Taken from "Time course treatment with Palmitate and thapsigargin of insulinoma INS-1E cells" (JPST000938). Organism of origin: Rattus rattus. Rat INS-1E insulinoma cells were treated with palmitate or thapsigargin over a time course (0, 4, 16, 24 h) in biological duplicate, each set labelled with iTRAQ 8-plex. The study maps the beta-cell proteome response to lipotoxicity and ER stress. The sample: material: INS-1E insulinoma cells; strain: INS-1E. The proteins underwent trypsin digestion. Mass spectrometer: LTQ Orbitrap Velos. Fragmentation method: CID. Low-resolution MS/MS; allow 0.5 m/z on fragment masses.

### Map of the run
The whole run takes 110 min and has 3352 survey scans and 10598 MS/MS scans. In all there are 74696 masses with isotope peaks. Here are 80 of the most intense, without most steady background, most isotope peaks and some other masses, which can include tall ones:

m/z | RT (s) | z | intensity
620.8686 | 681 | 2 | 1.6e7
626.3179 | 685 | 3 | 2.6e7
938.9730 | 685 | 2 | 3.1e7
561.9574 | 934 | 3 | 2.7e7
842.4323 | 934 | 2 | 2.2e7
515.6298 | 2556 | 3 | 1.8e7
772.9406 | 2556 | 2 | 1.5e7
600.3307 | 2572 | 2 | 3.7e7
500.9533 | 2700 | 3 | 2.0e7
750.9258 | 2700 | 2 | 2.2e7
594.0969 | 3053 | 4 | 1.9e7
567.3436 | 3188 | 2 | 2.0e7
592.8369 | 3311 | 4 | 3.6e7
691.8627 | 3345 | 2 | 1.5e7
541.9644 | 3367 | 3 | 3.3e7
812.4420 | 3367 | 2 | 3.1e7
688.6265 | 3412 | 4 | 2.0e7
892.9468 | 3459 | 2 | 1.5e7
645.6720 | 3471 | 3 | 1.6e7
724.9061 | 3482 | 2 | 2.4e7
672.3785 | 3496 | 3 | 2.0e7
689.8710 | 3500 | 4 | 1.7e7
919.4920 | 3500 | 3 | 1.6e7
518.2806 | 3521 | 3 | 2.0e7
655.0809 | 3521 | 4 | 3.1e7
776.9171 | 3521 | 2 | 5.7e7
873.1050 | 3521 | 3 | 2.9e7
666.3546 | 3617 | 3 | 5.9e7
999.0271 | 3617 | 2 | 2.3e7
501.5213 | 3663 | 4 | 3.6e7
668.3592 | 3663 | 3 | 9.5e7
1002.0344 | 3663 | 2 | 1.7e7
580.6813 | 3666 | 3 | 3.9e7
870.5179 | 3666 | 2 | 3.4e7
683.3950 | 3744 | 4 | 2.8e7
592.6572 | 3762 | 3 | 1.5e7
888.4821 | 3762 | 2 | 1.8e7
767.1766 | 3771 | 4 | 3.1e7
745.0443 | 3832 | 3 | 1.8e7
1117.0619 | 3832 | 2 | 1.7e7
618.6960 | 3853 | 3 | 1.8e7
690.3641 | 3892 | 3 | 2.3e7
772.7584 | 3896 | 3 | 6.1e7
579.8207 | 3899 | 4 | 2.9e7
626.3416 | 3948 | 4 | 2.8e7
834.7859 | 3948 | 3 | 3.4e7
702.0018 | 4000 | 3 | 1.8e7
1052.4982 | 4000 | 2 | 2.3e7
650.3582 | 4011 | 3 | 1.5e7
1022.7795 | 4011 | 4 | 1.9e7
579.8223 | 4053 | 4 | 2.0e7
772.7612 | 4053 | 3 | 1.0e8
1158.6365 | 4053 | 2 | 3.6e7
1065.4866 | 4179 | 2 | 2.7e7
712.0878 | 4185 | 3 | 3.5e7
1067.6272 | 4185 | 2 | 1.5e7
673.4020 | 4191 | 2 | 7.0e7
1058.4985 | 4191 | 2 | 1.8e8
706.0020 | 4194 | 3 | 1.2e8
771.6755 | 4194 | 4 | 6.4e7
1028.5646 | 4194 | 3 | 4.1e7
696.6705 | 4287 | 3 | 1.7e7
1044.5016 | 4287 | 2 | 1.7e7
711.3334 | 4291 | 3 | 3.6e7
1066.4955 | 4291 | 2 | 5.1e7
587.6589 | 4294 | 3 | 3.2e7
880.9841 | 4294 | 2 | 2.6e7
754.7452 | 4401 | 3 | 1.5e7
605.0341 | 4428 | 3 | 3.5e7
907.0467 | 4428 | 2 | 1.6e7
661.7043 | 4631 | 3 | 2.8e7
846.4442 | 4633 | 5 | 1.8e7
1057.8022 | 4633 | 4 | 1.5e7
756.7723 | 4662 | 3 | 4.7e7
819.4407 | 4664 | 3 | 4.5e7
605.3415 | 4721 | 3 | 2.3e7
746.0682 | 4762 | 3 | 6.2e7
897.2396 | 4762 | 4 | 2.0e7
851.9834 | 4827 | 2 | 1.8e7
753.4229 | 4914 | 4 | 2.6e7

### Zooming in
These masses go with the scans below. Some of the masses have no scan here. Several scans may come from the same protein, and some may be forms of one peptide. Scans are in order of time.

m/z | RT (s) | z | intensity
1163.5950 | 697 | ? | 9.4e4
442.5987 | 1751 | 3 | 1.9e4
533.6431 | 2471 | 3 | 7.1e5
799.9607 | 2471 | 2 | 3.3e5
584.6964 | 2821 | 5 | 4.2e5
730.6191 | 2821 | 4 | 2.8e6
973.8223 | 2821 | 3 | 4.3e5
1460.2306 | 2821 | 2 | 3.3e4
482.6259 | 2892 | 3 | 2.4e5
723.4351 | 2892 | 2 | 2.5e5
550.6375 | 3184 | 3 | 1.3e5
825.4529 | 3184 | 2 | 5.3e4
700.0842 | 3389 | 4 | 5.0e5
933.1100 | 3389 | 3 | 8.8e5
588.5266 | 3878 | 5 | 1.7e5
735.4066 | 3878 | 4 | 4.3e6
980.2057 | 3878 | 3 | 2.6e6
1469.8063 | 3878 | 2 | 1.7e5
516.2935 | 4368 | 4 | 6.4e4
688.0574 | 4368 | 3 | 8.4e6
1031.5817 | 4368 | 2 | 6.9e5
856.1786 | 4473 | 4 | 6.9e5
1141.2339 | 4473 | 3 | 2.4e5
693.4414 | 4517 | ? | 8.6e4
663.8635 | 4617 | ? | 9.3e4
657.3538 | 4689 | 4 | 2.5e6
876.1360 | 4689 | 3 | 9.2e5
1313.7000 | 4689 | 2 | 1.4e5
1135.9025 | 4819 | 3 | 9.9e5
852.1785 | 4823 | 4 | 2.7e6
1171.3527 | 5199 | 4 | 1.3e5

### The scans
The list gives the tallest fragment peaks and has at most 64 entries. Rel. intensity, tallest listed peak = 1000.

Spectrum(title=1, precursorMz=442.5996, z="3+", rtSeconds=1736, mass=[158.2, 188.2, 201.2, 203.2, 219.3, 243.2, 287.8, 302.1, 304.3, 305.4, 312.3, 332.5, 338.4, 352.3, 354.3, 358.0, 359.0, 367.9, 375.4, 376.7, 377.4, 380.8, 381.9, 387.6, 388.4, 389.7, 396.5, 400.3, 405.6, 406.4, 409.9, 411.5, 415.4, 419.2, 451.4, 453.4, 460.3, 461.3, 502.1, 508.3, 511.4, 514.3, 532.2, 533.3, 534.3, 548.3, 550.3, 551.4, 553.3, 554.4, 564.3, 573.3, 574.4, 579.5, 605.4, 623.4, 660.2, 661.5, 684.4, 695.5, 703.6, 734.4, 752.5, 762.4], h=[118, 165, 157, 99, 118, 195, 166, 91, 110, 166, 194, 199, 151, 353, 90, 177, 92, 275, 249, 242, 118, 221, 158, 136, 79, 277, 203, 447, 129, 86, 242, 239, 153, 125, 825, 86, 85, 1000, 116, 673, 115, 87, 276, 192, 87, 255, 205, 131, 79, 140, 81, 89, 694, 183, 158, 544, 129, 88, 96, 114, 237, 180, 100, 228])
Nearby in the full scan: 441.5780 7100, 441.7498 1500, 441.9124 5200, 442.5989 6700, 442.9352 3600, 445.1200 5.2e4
What it could be:
- [iTRAQ8plex]-GVLEDGK[iTRAQ8plex] (secure)
Peak annotations: 461.3 = b2, 451.4 = y1, 574.4 = b3, 508.3 = y2, 623.4 = y3, 352.3 = b4^2, 409.9 = b5^2, 376.7 = y4^2, 605.4 = y3-H2O, 752.5 = y4

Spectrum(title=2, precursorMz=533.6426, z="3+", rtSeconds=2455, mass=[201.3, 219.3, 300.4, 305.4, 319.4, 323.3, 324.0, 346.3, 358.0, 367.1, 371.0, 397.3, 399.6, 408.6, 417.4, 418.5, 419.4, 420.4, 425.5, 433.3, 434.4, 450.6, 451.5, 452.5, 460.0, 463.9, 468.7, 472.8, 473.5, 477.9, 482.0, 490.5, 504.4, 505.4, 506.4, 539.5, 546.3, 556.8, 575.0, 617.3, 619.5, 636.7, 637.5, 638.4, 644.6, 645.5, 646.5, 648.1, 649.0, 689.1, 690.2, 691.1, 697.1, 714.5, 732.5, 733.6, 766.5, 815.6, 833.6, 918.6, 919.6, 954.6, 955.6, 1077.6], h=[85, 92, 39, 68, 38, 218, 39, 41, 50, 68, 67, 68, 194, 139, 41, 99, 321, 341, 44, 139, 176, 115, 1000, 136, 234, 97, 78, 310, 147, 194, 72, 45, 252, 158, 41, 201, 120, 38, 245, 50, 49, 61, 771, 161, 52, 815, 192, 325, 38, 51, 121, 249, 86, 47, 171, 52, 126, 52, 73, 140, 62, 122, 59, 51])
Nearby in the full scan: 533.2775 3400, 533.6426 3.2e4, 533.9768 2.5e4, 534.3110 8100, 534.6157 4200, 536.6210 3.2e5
What it could be:
- [iTRAQ8plex]-NIISTEDAK[iTRAQ8plex] (secure)
Peak annotations: 451.5 = y1, 645.5 = b3, 637.5 = y3, 419.4 = b1, 472.8 = b6-H2O^2, 504.4 = a2 or y2-H2O, 575.0 = b8^2, 323.3 = b3^2, 539.5 = b7^2, 477.9 = y6^2, 646.5 = b3 isotope, 434.4 = y5^2, 732.5 = b4, 638.4 = y3 isotope, 433.3 = y1-H2O, 408.6 = b5-H2O^2, 452.5 = y1 isotope, 766.5 = y4, 954.6 = y6, 833.6 = b5, 482.0 = b6^2, 955.6 = y6 isotope, 733.6 = b4 isotope, 815.6 = b5-H2O, 1077.6 = b7, 619.5 = y3-H2O, 714.5 = b4-H2O, 417.4 = b5^2, 319.4 = y3^2

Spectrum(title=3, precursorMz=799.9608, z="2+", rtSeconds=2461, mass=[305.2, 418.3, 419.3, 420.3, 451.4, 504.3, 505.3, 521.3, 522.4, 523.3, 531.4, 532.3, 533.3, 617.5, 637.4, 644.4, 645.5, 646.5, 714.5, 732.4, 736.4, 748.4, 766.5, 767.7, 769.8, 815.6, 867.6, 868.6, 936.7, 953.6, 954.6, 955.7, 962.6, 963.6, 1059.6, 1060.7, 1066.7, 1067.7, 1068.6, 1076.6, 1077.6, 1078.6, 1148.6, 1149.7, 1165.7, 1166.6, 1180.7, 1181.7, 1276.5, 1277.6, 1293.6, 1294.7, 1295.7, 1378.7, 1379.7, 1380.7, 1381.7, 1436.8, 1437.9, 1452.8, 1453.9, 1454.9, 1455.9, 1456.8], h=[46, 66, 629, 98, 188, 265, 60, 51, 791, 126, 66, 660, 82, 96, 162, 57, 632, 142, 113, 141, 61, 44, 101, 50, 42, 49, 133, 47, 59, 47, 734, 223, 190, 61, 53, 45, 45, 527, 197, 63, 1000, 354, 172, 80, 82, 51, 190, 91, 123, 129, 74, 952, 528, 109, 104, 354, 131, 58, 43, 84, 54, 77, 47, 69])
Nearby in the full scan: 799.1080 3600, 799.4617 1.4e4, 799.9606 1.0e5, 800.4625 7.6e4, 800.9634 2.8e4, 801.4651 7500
The same neutral mass as scan 2, in a different charge state and at about the same time. The peaks in common include that scan's b1, b3, b4, b7, y1, y3, y4 and y6.
What it could be:
- [iTRAQ8plex]-NIISTEDAK[iTRAQ8plex] (secure)
Peak annotations: 1077.6 = b7, 522.4 = y2, 954.6 = y6, 532.3 = b2, 645.5 = b3, 419.3 = b1, 1067.7 = y7, 1078.6 = b7 isotope, 504.3 = a2 or y2-H2O, 955.7 = y6 isotope, 1068.6 = y7 isotope, 962.6 = b6, 1180.7 = y8, 451.4 = y1, 1148.6 = b8, 637.4 = y3, 646.5 = b3 isotope, 732.4 = b4, 867.6 = y5, 523.3 = y2 isotope, 714.5 = b4-H2O, 766.5 = y4, 420.3 = b1 isotope, 617.5 = a3, 1181.7 = y8 isotope, 533.3 = b2 isotope, 1149.7 = b8 isotope, 963.6 = b6 isotope, 936.7 = y6-H2O, 1059.6 = b7-H2O, 815.6 = b5-H2O, 868.6 = y5 isotope, 748.4 = y4-H2O

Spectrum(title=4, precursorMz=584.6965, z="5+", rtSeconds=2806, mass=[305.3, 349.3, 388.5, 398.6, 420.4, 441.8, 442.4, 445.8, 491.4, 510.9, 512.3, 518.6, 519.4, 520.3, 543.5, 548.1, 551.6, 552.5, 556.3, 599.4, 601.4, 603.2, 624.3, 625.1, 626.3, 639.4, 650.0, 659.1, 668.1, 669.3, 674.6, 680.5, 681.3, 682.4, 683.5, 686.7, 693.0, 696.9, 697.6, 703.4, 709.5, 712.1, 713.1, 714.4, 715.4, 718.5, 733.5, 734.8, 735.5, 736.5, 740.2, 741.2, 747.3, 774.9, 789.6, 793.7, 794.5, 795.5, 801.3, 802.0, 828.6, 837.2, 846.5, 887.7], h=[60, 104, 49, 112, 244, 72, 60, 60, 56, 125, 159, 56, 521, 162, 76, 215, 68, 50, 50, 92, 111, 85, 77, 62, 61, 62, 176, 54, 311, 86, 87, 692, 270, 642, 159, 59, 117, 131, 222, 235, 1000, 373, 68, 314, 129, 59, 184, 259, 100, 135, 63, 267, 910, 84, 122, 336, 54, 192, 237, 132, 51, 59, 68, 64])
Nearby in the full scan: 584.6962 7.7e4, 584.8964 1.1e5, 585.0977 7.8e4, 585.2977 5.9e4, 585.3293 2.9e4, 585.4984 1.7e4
What it could be:
- [iTRAQ8plex]-DVYLSPRDDGYSTK[iTRAQ8plex]DSYSSR (secure)
Peak annotations: 709.5 = y16^3, 682.4 = b3, 519.4 = b2, 712.1 = b10^2, 793.7 = b11^2, 714.4 = y6, 668.1 = y9^2, 420.4 = b1, 795.5 = b4, 520.3 = b2 isotope, 512.3 = y4, 715.4 = y6 isotope, 349.3 = y3, 599.4 = y5, 624.3 = y8^2, 887.7 = b13^2, 491.4 = a2

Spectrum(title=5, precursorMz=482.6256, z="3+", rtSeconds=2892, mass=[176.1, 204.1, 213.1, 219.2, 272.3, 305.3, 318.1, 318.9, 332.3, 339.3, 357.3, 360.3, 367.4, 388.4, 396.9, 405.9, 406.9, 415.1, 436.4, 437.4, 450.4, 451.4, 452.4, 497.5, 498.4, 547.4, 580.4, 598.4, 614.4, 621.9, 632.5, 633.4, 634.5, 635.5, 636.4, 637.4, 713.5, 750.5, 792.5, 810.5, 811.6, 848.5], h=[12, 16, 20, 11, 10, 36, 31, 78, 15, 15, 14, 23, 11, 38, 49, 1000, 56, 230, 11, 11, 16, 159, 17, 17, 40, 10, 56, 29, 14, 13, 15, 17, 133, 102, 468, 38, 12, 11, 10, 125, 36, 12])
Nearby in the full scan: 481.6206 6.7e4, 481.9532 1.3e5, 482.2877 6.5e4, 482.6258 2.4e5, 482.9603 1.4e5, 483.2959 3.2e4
What it could be:
- [iTRAQ8plex]-FAIPDFK[iTRAQ8plex] (secure)
Peak annotations: 405.9 = y4^2, 636.4 = b3, 451.4 = y1, 810.5 = y4, 318.9 = b3^2, 580.4 = y2-H2O, 396.9 = y4-H2O^2, 637.4 = b3 isotope, 811.6 = y4 isotope, 598.4 = y2, 848.5 = b5

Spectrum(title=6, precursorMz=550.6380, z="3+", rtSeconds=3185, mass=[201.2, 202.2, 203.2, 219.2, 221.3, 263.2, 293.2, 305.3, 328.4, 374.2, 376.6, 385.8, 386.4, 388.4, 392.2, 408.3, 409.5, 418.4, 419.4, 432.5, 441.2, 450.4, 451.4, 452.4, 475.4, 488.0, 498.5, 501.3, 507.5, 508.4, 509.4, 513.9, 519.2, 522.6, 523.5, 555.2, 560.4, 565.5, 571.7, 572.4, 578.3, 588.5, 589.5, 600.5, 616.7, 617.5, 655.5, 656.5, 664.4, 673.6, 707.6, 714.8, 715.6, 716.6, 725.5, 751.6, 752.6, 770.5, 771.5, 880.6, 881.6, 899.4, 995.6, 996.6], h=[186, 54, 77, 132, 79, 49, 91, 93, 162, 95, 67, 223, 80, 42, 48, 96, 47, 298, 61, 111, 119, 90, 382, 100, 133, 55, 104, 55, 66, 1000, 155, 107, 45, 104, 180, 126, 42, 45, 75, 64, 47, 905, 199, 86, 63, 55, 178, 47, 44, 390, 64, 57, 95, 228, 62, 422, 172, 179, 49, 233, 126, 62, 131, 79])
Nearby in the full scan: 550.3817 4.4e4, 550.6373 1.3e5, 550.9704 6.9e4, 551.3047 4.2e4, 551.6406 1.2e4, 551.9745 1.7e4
What it could be:
- [iTRAQ8plex]-LGIYEDM[Oxidation]GK[iTRAQ8plex] (secure)
Peak annotations: 508.4 = y2, 588.5 = b3 or y7^2, 751.6 = b4, 451.4 = y1, 418.4 = b1, 880.6 = b5, 385.8 = y4^2, 770.5 = y4, 655.5 = y3, 752.6 = b4 isotope, 328.4 = y3^2, 509.4 = y2 isotope, 475.4 = b2, 995.6 = b6, 881.6 = b5 isotope, 441.2 = b5^2 or y5-H2O^2, 498.5 = b6^2, 452.4 = y1 isotope, 450.4 = y5^2, 600.5 = b8^2, 996.6 = b6 isotope, 899.4 = y5, 419.4 = b1 isotope, 771.5 = y4 isotope, 656.5 = y3 isotope, 560.4 = a3

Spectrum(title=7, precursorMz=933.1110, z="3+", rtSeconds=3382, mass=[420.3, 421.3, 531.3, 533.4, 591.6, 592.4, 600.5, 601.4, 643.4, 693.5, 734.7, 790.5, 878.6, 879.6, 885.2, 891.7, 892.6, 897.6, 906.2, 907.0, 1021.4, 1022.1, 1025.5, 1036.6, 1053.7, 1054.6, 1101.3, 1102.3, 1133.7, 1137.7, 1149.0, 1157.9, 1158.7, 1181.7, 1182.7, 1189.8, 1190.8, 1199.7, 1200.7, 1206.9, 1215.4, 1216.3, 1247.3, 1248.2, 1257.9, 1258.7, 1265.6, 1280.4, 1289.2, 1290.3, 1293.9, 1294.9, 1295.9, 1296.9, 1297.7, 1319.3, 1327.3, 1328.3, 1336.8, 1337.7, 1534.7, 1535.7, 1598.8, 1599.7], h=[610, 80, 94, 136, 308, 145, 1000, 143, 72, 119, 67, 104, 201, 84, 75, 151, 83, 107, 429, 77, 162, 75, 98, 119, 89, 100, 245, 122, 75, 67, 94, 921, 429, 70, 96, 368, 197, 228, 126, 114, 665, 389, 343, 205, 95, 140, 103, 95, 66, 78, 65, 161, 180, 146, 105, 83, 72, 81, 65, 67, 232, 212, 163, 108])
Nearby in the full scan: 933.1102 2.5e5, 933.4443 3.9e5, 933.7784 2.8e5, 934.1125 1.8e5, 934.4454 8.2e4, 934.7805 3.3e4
What it could be:
- [iTRAQ8plex]-DLC[Carbamidomethyl]GQSATQAM[Oxidation]DQYTFELSRR (secure)
Peak annotations: 600.5 = y9^2, 420.3 = b1, 1189.8 = y20^2, 1199.7 = y9, 878.6 = b5, 1598.8 = b12, 533.4 = b2, 1200.7 = y9 isotope, 693.5 = b3, 1036.6 = b7, 1599.7 = b12 isotope, 790.5 = y6-NH3, 1265.6 = b9, 1054.6 = y8-NH3, 1182.7 = y9-NH3, 531.3 = y4, 879.6 = b5 isotope, 421.3 = b1 isotope, 643.4 = y5-NH3, 1337.7 = b10 isotope, 1137.7 = b8, 1336.8 = b10

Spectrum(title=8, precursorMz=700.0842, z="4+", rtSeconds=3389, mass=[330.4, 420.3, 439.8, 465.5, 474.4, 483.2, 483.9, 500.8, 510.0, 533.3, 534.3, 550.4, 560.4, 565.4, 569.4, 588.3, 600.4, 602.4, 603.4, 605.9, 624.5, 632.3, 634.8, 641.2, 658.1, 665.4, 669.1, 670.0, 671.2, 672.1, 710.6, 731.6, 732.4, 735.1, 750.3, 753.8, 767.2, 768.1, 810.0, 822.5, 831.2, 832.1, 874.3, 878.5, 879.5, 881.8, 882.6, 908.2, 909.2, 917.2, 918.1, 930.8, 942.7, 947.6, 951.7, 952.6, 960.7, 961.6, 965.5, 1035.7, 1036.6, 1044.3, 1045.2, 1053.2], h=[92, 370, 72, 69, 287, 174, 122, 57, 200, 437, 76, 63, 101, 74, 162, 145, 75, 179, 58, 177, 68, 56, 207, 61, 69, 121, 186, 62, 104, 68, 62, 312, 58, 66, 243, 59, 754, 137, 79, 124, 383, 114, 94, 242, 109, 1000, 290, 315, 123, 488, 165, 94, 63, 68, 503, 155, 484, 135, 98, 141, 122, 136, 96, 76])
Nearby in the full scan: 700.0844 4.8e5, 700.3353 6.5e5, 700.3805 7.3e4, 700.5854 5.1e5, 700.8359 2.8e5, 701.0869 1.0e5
Same neutral mass as scan 7, at another charge and at about the same time. The peaks in common include scan 7's b1, b2, b5 and y9^2.
What it could be:
- [iTRAQ8plex]-DLC[Carbamidomethyl]GQSATQAM[Oxidation]DQYTFELSRR (secure)
Peak annotations: 881.8 = y14^2, 767.2 = y12^2, 917.2 = y15^2, 960.7 = y16^2, 533.3 = b2, 831.2 = y13^2, 420.3 = b1, 908.2 = y7, 731.6 = y11^2, 750.3 = b4, 878.5 = b5, 669.1 = b10^2, 588.3 = y14^3, 909.2 = y7 isotope, 665.4 = a3, 879.5 = b5 isotope, 965.5 = b6, 534.3 = b2 isotope, 1053.2 = y18^2, 600.4 = y9^2, 658.1 = y10^2, 947.6 = b6-H2O

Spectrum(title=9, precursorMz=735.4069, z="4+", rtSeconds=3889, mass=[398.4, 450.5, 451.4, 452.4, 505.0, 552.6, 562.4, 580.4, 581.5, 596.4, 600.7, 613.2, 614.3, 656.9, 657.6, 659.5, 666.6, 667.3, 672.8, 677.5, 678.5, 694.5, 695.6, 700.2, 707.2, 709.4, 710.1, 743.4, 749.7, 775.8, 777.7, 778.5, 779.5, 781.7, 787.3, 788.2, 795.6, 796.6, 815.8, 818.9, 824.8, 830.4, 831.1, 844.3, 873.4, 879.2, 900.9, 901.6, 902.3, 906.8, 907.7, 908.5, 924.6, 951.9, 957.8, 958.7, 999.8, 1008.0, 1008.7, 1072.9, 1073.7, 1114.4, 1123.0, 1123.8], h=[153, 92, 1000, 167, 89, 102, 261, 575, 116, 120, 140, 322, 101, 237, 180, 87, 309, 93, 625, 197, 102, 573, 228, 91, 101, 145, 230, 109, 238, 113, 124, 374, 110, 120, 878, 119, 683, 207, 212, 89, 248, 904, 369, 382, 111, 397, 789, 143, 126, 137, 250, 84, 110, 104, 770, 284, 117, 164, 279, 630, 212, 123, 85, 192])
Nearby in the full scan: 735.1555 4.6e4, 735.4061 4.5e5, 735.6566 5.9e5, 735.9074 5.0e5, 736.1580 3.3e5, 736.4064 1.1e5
What it could be:
- [Acetyl]-VEADRPGK[iTRAQ8plex]LFIGGLNTETNEK[iTRAQ8plex] (secure)
Peak annotations: 451.4 = y1, 830.4 = b20^3, 787.3 = b11^2, 900.9 = b14^2, 957.8 = b15^2, 795.6 = y4, 1072.9 = b17^2, 672.8 = b16^3, 580.4 = y2, 694.5 = y3, 844.3 = b13^2, 613.2 = b5, 562.4 = y2-H2O, 656.9 = b9^2, 695.6 = y3 isotope, 815.8 = b12^2, 796.6 = y4 isotope, 452.4 = y1 isotope, 398.4 = y4^2, 596.4 = b5-NH3, 581.5 = y2 isotope, 924.6 = y5, 614.3 = b5 isotope

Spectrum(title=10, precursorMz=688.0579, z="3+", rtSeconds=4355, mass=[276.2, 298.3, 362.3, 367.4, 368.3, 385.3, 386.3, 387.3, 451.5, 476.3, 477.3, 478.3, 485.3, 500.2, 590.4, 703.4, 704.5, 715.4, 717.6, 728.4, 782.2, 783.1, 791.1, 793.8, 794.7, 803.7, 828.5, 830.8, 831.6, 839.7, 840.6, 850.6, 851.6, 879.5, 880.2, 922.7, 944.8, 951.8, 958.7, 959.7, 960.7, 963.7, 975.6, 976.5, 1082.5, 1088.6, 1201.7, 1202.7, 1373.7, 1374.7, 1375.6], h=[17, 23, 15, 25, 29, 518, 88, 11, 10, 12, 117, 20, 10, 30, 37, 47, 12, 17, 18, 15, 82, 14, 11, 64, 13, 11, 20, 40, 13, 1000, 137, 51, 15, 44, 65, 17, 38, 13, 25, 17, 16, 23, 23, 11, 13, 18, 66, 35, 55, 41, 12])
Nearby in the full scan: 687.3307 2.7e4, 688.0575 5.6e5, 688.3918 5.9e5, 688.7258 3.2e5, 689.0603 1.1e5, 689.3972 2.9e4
What it could be:
- [iTRAQ8plex]-GDLLFLTNRVEDPIR (secure)
Peak annotations: 839.7 = b12^2, 385.3 = y3, 477.3 = b2, 386.3 = y3 isotope, 782.2 = b11^2, 793.8 = y13^2, 850.6 = b5, 703.4 = b4, 944.8 = b14^2, 590.4 = b3, 500.2 = y4, 368.3 = y3-NH3, 963.7 = b6, 478.3 = b2 isotope, 851.6 = b5 isotope, 704.5 = b4 isotope

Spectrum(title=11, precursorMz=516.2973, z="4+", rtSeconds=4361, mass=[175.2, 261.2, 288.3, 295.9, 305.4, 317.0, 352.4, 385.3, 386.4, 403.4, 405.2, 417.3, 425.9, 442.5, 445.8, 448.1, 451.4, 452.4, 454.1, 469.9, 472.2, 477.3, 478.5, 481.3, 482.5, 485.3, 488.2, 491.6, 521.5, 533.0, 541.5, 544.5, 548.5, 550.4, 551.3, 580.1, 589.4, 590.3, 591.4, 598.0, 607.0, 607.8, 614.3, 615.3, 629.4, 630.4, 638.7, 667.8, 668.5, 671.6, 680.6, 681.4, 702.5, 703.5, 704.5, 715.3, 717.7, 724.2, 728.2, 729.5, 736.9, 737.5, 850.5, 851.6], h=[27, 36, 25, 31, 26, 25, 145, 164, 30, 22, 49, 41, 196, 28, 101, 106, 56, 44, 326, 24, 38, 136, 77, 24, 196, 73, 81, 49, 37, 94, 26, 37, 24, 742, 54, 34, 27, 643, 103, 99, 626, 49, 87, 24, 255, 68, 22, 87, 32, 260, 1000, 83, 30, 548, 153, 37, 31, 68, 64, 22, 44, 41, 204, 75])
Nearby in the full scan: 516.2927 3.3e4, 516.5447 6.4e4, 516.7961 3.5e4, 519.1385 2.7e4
Same neutral mass as scan 10, in a different charge state and at about the same time. Shared peaks include that scan's b2, b3, b4, b5 and y3.
What it could be:
- [iTRAQ8plex]-GDLLFLTNRVEDPIR (probable)
Peak annotations: 680.6 = y11^2, 550.4 = y9^2, 590.3 = b3, 607.0 = y10^2, 703.5 = b4, 454.1 = y11^3, 671.6 = y11-H2O^2, 629.4 = y5, 850.5 = b5, 425.9 = b5^2, 482.5 = b6^2, 385.3 = y3, 704.5 = b4 isotope, 352.4 = b4^2, 477.3 = b2, 591.4 = b3 isotope, 598.0 = y10-H2O^2, 533.0 = b7^2, 667.8 = b9^2, 851.6 = b5 isotope, 630.4 = y5 isotope, 386.4 = y3 isotope, 175.2 = y1, 288.3 = y2

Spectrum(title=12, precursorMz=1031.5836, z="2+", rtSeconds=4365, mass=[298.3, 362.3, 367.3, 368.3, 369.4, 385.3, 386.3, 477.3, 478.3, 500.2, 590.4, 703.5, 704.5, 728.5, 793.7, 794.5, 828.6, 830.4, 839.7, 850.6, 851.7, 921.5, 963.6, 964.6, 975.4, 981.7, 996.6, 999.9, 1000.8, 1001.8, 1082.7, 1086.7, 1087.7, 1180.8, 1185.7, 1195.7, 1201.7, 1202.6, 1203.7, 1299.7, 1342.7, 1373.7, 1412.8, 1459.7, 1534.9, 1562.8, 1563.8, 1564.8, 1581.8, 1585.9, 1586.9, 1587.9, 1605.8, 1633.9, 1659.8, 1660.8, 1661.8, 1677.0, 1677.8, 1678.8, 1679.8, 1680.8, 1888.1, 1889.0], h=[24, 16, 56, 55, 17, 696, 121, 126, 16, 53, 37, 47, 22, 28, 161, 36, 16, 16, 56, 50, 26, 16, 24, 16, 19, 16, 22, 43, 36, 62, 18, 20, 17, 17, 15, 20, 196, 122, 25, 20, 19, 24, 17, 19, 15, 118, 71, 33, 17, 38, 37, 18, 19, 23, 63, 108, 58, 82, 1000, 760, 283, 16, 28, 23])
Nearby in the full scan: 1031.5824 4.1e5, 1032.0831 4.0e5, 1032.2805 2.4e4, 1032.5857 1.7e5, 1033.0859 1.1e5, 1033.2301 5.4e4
The same neutral mass as scan 10, at another charge and at about the same time. Recurring here: scan 10's b3, b4, b5, b6, b12^2, y3, y4 and y13^2.
What it could be:
- [iTRAQ8plex]-GDLLFLTNRVEDPIR (secure)
Peak annotations: 1677.8 = b12, 1678.8 = b12 isotope, 385.3 = y3, 793.7 = y13^2, 477.3 = b2, 386.3 = y3 isotope, 1562.8 = b11, 1660.8 = b12-NH3, 1563.8 = b11 isotope, 1659.8 = b12-H2O, 1661.8 = b12-NH3 isotope, 839.7 = b12^2, 367.3 = y3-H2O, 500.2 = y4, 850.6 = b5, 703.5 = b4, 1585.9 = y13, 590.4 = b3, 1586.9 = y13 isotope, 728.5 = y6, 1888.1 = b14, 851.7 = b5 isotope, 963.6 = b6, 1889.0 = b14 isotope, 704.5 = b4 isotope, 964.6 = b6 isotope, 478.3 = b2 isotope

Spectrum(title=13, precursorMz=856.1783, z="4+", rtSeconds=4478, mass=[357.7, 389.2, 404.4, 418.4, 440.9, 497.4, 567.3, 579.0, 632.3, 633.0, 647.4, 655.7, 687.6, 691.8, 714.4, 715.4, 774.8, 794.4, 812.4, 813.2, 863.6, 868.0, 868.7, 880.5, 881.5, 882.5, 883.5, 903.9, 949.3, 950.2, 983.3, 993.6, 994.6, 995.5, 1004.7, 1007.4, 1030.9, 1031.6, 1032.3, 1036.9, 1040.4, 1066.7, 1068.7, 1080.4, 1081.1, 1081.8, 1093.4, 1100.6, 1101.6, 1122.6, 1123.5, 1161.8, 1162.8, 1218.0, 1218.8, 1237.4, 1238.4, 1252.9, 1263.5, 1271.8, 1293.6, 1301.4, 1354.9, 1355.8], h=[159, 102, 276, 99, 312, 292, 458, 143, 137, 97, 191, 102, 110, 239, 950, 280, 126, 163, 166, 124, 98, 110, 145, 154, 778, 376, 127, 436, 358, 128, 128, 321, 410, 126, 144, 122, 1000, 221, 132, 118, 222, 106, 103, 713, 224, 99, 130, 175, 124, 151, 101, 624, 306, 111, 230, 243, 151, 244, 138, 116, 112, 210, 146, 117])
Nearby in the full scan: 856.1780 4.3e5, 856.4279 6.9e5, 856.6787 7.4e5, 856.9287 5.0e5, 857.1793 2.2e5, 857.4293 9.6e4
What it could be:
- [iTRAQ8plex]-VYM[Dioxidation]PC[Carbamidomethyl]LYVYNK[iTRAQ8plex]IDQISM[Oxidation]EEVDR (probable)
Peak annotations: 1030.9 = y14^2, 881.5 = y7, 1080.4 = y15^2, 1161.8 = y16^2, 567.3 = b2, 994.6 = y8, 882.5 = y7 isotope, 949.3 = y13^2, 404.4 = b1, 647.4 = y5, 1100.6 = b6, 794.4 = y6, 1122.6 = y9, 1093.4 = b12^2, 995.5 = y8 isotope, 1101.6 = b6 isotope, 1036.9 = b11^2, 389.2 = y3, 1123.5 = y9 isotope

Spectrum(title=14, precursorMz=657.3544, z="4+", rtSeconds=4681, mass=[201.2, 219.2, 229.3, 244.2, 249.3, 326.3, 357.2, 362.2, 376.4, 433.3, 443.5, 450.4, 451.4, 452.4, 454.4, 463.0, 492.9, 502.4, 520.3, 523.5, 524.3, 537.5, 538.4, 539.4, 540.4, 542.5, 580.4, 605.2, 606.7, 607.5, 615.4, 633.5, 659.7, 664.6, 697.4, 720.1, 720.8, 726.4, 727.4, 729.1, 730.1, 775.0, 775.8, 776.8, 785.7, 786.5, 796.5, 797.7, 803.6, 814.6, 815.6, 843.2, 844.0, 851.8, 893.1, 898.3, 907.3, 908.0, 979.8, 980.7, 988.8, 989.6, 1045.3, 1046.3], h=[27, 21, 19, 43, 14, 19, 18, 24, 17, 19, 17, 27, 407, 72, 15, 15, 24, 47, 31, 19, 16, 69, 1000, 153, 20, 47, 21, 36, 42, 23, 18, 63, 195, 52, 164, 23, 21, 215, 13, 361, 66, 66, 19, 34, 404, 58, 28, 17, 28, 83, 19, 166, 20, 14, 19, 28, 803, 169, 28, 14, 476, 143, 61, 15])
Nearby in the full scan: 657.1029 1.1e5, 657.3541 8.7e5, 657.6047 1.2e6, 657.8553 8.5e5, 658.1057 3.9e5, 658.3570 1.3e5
What it could be:
- [iTRAQ8plex]-AFGAPHVVEDEIDQYLSK[iTRAQ8plex] (secure)
Peak annotations: 538.4 = y2, 907.3 = b14^2, 988.8 = y14^2 or b15^2, 451.4 = y1, 785.7 = b12^2, 729.1 = b11^2, 659.7 = y14^3, 843.2 = b13^2, 539.4 = y2 isotope, 814.6 = y4, 452.4 = y1 isotope, 1045.3 = b16^2, 664.6 = b10^2, 542.5 = b8^2, 796.5 = y4-H2O, 492.9 = b7^2, 580.4 = b3, 815.6 = y4 isotope, 797.7 = y4-H2O isotope

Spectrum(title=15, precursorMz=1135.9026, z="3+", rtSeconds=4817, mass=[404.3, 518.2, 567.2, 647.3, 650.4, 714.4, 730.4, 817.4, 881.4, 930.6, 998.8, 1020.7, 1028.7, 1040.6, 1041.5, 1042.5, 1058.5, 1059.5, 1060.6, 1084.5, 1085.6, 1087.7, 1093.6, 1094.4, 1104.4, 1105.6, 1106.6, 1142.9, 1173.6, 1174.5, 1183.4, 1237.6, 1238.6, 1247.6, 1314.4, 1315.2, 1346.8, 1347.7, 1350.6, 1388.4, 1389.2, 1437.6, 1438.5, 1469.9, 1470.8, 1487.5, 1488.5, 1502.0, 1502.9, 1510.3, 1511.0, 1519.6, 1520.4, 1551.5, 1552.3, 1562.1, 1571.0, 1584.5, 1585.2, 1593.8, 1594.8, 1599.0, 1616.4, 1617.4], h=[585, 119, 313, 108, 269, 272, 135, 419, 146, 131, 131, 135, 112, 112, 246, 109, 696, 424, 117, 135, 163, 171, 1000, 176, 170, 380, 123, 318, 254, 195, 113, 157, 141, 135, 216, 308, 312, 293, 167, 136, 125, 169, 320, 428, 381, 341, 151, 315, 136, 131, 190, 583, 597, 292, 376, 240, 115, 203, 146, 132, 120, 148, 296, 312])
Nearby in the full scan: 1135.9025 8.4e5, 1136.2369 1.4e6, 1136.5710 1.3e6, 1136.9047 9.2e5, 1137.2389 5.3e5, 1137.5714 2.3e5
Relative to scan 13, the neutral mass is about 16.00 Da lighter. The peaks in common include scan 13's b1, b2, y5 and y7. Moved by the same mass, divided by the ion's charge: scan 13's b6 to 1084.5, b11^2 to 1028.7.
What it could be:
- [iTRAQ8plex]-VYM[Oxidation]PC[Carbamidomethyl]LYVYNK[iTRAQ8plex]IDQISM[Oxidation]EEVDR (secure)
Peak annotations: 404.3 = b1, 1142.9 = b13^2, 1502.0 = y21^2, 567.2 = b2, 1346.8 = y19^2, 1616.4 = b21^2, 714.4 = b3, 1104.4 = y9-H2O, 1350.6 = y11, 1237.6 = y10, 881.4 = y7, 1238.6 = y10 isotope, 1247.6 = b7, 1084.5 = b6, 518.2 = y4, 1028.7 = b11^2, 647.3 = y5

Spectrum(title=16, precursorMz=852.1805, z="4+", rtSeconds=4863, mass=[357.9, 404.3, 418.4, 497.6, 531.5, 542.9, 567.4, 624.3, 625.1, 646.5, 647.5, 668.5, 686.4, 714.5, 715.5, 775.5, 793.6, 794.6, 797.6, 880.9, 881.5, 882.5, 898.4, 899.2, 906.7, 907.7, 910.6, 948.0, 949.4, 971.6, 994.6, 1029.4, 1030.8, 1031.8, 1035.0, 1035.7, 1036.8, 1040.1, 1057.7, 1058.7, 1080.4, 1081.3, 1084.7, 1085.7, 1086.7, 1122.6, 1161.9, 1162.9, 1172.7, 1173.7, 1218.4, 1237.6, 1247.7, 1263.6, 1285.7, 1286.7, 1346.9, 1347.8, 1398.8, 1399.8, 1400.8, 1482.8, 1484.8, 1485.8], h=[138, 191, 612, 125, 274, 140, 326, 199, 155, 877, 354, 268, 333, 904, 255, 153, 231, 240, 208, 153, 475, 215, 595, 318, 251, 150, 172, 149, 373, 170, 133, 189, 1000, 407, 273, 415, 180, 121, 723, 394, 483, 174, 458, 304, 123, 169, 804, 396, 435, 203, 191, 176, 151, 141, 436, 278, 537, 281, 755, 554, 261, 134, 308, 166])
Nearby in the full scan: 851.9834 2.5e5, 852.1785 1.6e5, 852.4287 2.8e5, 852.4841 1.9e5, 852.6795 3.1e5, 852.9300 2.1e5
The same neutral mass as scan 15, at another charge. Recurring here: scan 15's b1, b2, b3, b6, b7, y7 and y10.
What it could be:
- [iTRAQ8plex]-VYM[Oxidation]PC[Carbamidomethyl]LYVYNK[iTRAQ8plex]IDQISM[Oxidation]EEVDR (secure)
Peak annotations: 1030.8 = y14^2, 714.5 = b3, 1161.9 = y16^2, 898.4 = y19^3, 1346.9 = y19^2 or b8, 1080.4 = y15^2, 881.5 = y7, 1084.7 = b6, 949.4 = y13^2, 567.4 = b2, 1085.7 = b6 isotope, 715.5 = b3 isotope, 794.6 = y6 or b4-NH3, 793.6 = b4-H2O, 882.5 = y7 isotope, 404.3 = b1, 1218.4 = y17^2, 1237.6 = y10, 971.6 = b5, 1122.6 = y9, 1247.7 = b7, 1263.6 = b15^2, 542.9 = b6^2, 357.9 = b3^2, 994.6 = y8

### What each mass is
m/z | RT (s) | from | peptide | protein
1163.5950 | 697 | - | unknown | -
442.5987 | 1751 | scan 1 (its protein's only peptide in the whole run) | [iTRAQ8plex]-GVLEDGK[iTRAQ8plex] | Dlgap4 (rests on one peptide)
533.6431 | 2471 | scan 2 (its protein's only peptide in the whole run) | [iTRAQ8plex]-NIISTEDAK[iTRAQ8plex] | C3h9orf78 (rests on one peptide)
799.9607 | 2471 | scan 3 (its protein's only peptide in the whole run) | [iTRAQ8plex]-NIISTEDAK[iTRAQ8plex] | C3h9orf78 (rests on one peptide)
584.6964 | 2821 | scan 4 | [iTRAQ8plex]-DVYLSPRDDGYSTK[iTRAQ8plex]DSYSSR | Rbmx (or a close relative)
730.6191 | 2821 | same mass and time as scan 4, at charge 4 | [iTRAQ8plex]-DVYLSPRDDGYSTK[iTRAQ8plex]DSYSSR | Rbmx (or a close relative)
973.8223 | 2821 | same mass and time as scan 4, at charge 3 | [iTRAQ8plex]-DVYLSPRDDGYSTK[iTRAQ8plex]DSYSSR | Rbmx (or a close relative)
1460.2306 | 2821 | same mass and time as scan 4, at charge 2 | [iTRAQ8plex]-DVYLSPRDDGYSTK[iTRAQ8plex]DSYSSR | Rbmx (or a close relative)
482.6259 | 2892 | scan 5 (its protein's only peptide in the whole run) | [iTRAQ8plex]-FAIPDFK[iTRAQ8plex] | Atp6v1c2 (rests on one peptide)
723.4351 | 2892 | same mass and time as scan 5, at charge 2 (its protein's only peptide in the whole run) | [iTRAQ8plex]-FAIPDFK[iTRAQ8plex] | Atp6v1c2 (rests on one peptide)
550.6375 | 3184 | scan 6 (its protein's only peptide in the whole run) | [iTRAQ8plex]-LGIYEDM[Oxidation]GK[iTRAQ8plex] | Naga (rests on one peptide)
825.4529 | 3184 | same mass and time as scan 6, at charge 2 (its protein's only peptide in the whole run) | [iTRAQ8plex]-LGIYEDM[Oxidation]GK[iTRAQ8plex] | Naga (rests on one peptide)
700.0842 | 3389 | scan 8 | [iTRAQ8plex]-DLC[Carbamidomethyl]GQSATQAM[Oxidation]DQYTFELSRR | Gc
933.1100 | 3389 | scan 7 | [iTRAQ8plex]-DLC[Carbamidomethyl]GQSATQAM[Oxidation]DQYTFELSRR | Gc
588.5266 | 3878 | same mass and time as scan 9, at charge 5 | [Acetyl]-VEADRPGK[iTRAQ8plex]LFIGGLNTETNEK[iTRAQ8plex] | Rbmx (or a close relative)
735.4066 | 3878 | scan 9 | [Acetyl]-VEADRPGK[iTRAQ8plex]LFIGGLNTETNEK[iTRAQ8plex] | Rbmx (or a close relative)
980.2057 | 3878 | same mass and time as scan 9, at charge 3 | [Acetyl]-VEADRPGK[iTRAQ8plex]LFIGGLNTETNEK[iTRAQ8plex] | Rbmx (or a close relative)
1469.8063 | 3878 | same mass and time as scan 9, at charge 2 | [Acetyl]-VEADRPGK[iTRAQ8plex]LFIGGLNTETNEK[iTRAQ8plex] | Rbmx (or a close relative)
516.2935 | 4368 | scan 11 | [iTRAQ8plex]-GDLLFLTNRVEDPIR | Sec11a
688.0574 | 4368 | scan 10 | [iTRAQ8plex]-GDLLFLTNRVEDPIR | Sec11a
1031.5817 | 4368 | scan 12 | [iTRAQ8plex]-GDLLFLTNRVEDPIR | Sec11a
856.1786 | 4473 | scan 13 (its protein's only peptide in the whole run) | [iTRAQ8plex]-VYM[Dioxidation]PC[Carbamidomethyl]LYVYNK[iTRAQ8plex]IDQISM[Oxidation]EEVDR | Drg2 (rests on one peptide)
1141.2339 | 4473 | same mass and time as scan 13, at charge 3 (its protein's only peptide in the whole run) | [iTRAQ8plex]-VYM[Dioxidation]PC[Carbamidomethyl]LYVYNK[iTRAQ8plex]IDQISM[Oxidation]EEVDR | Drg2 (rests on one peptide)
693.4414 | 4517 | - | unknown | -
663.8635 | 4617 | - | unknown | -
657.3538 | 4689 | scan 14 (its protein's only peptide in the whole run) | [iTRAQ8plex]-AFGAPHVVEDEIDQYLSK[iTRAQ8plex] | Nploc4 (rests on one peptide)
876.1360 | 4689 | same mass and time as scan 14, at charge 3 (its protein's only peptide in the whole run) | [iTRAQ8plex]-AFGAPHVVEDEIDQYLSK[iTRAQ8plex] | Nploc4 (rests on one peptide)
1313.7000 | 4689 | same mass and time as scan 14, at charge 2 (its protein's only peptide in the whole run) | [iTRAQ8plex]-AFGAPHVVEDEIDQYLSK[iTRAQ8plex] | Nploc4 (rests on one peptide)
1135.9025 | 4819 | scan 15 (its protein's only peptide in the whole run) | [iTRAQ8plex]-VYM[Oxidation]PC[Carbamidomethyl]LYVYNK[iTRAQ8plex]IDQISM[Oxidation]EEVDR | Drg2 (rests on one peptide)
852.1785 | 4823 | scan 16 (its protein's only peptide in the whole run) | [iTRAQ8plex]-VYM[Oxidation]PC[Carbamidomethyl]LYVYNK[iTRAQ8plex]IDQISM[Oxidation]EEVDR | Drg2 (rests on one peptide)
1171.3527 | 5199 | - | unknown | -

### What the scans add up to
- Scans 4 and 9: 2 peptides of RNA-binding motif protein, X chromosome (Rbmx, Q4V898, Rattus norvegicus). These scans cover residues 2-22 and 204-223 of its 390 residues. Each could also come from a close relative.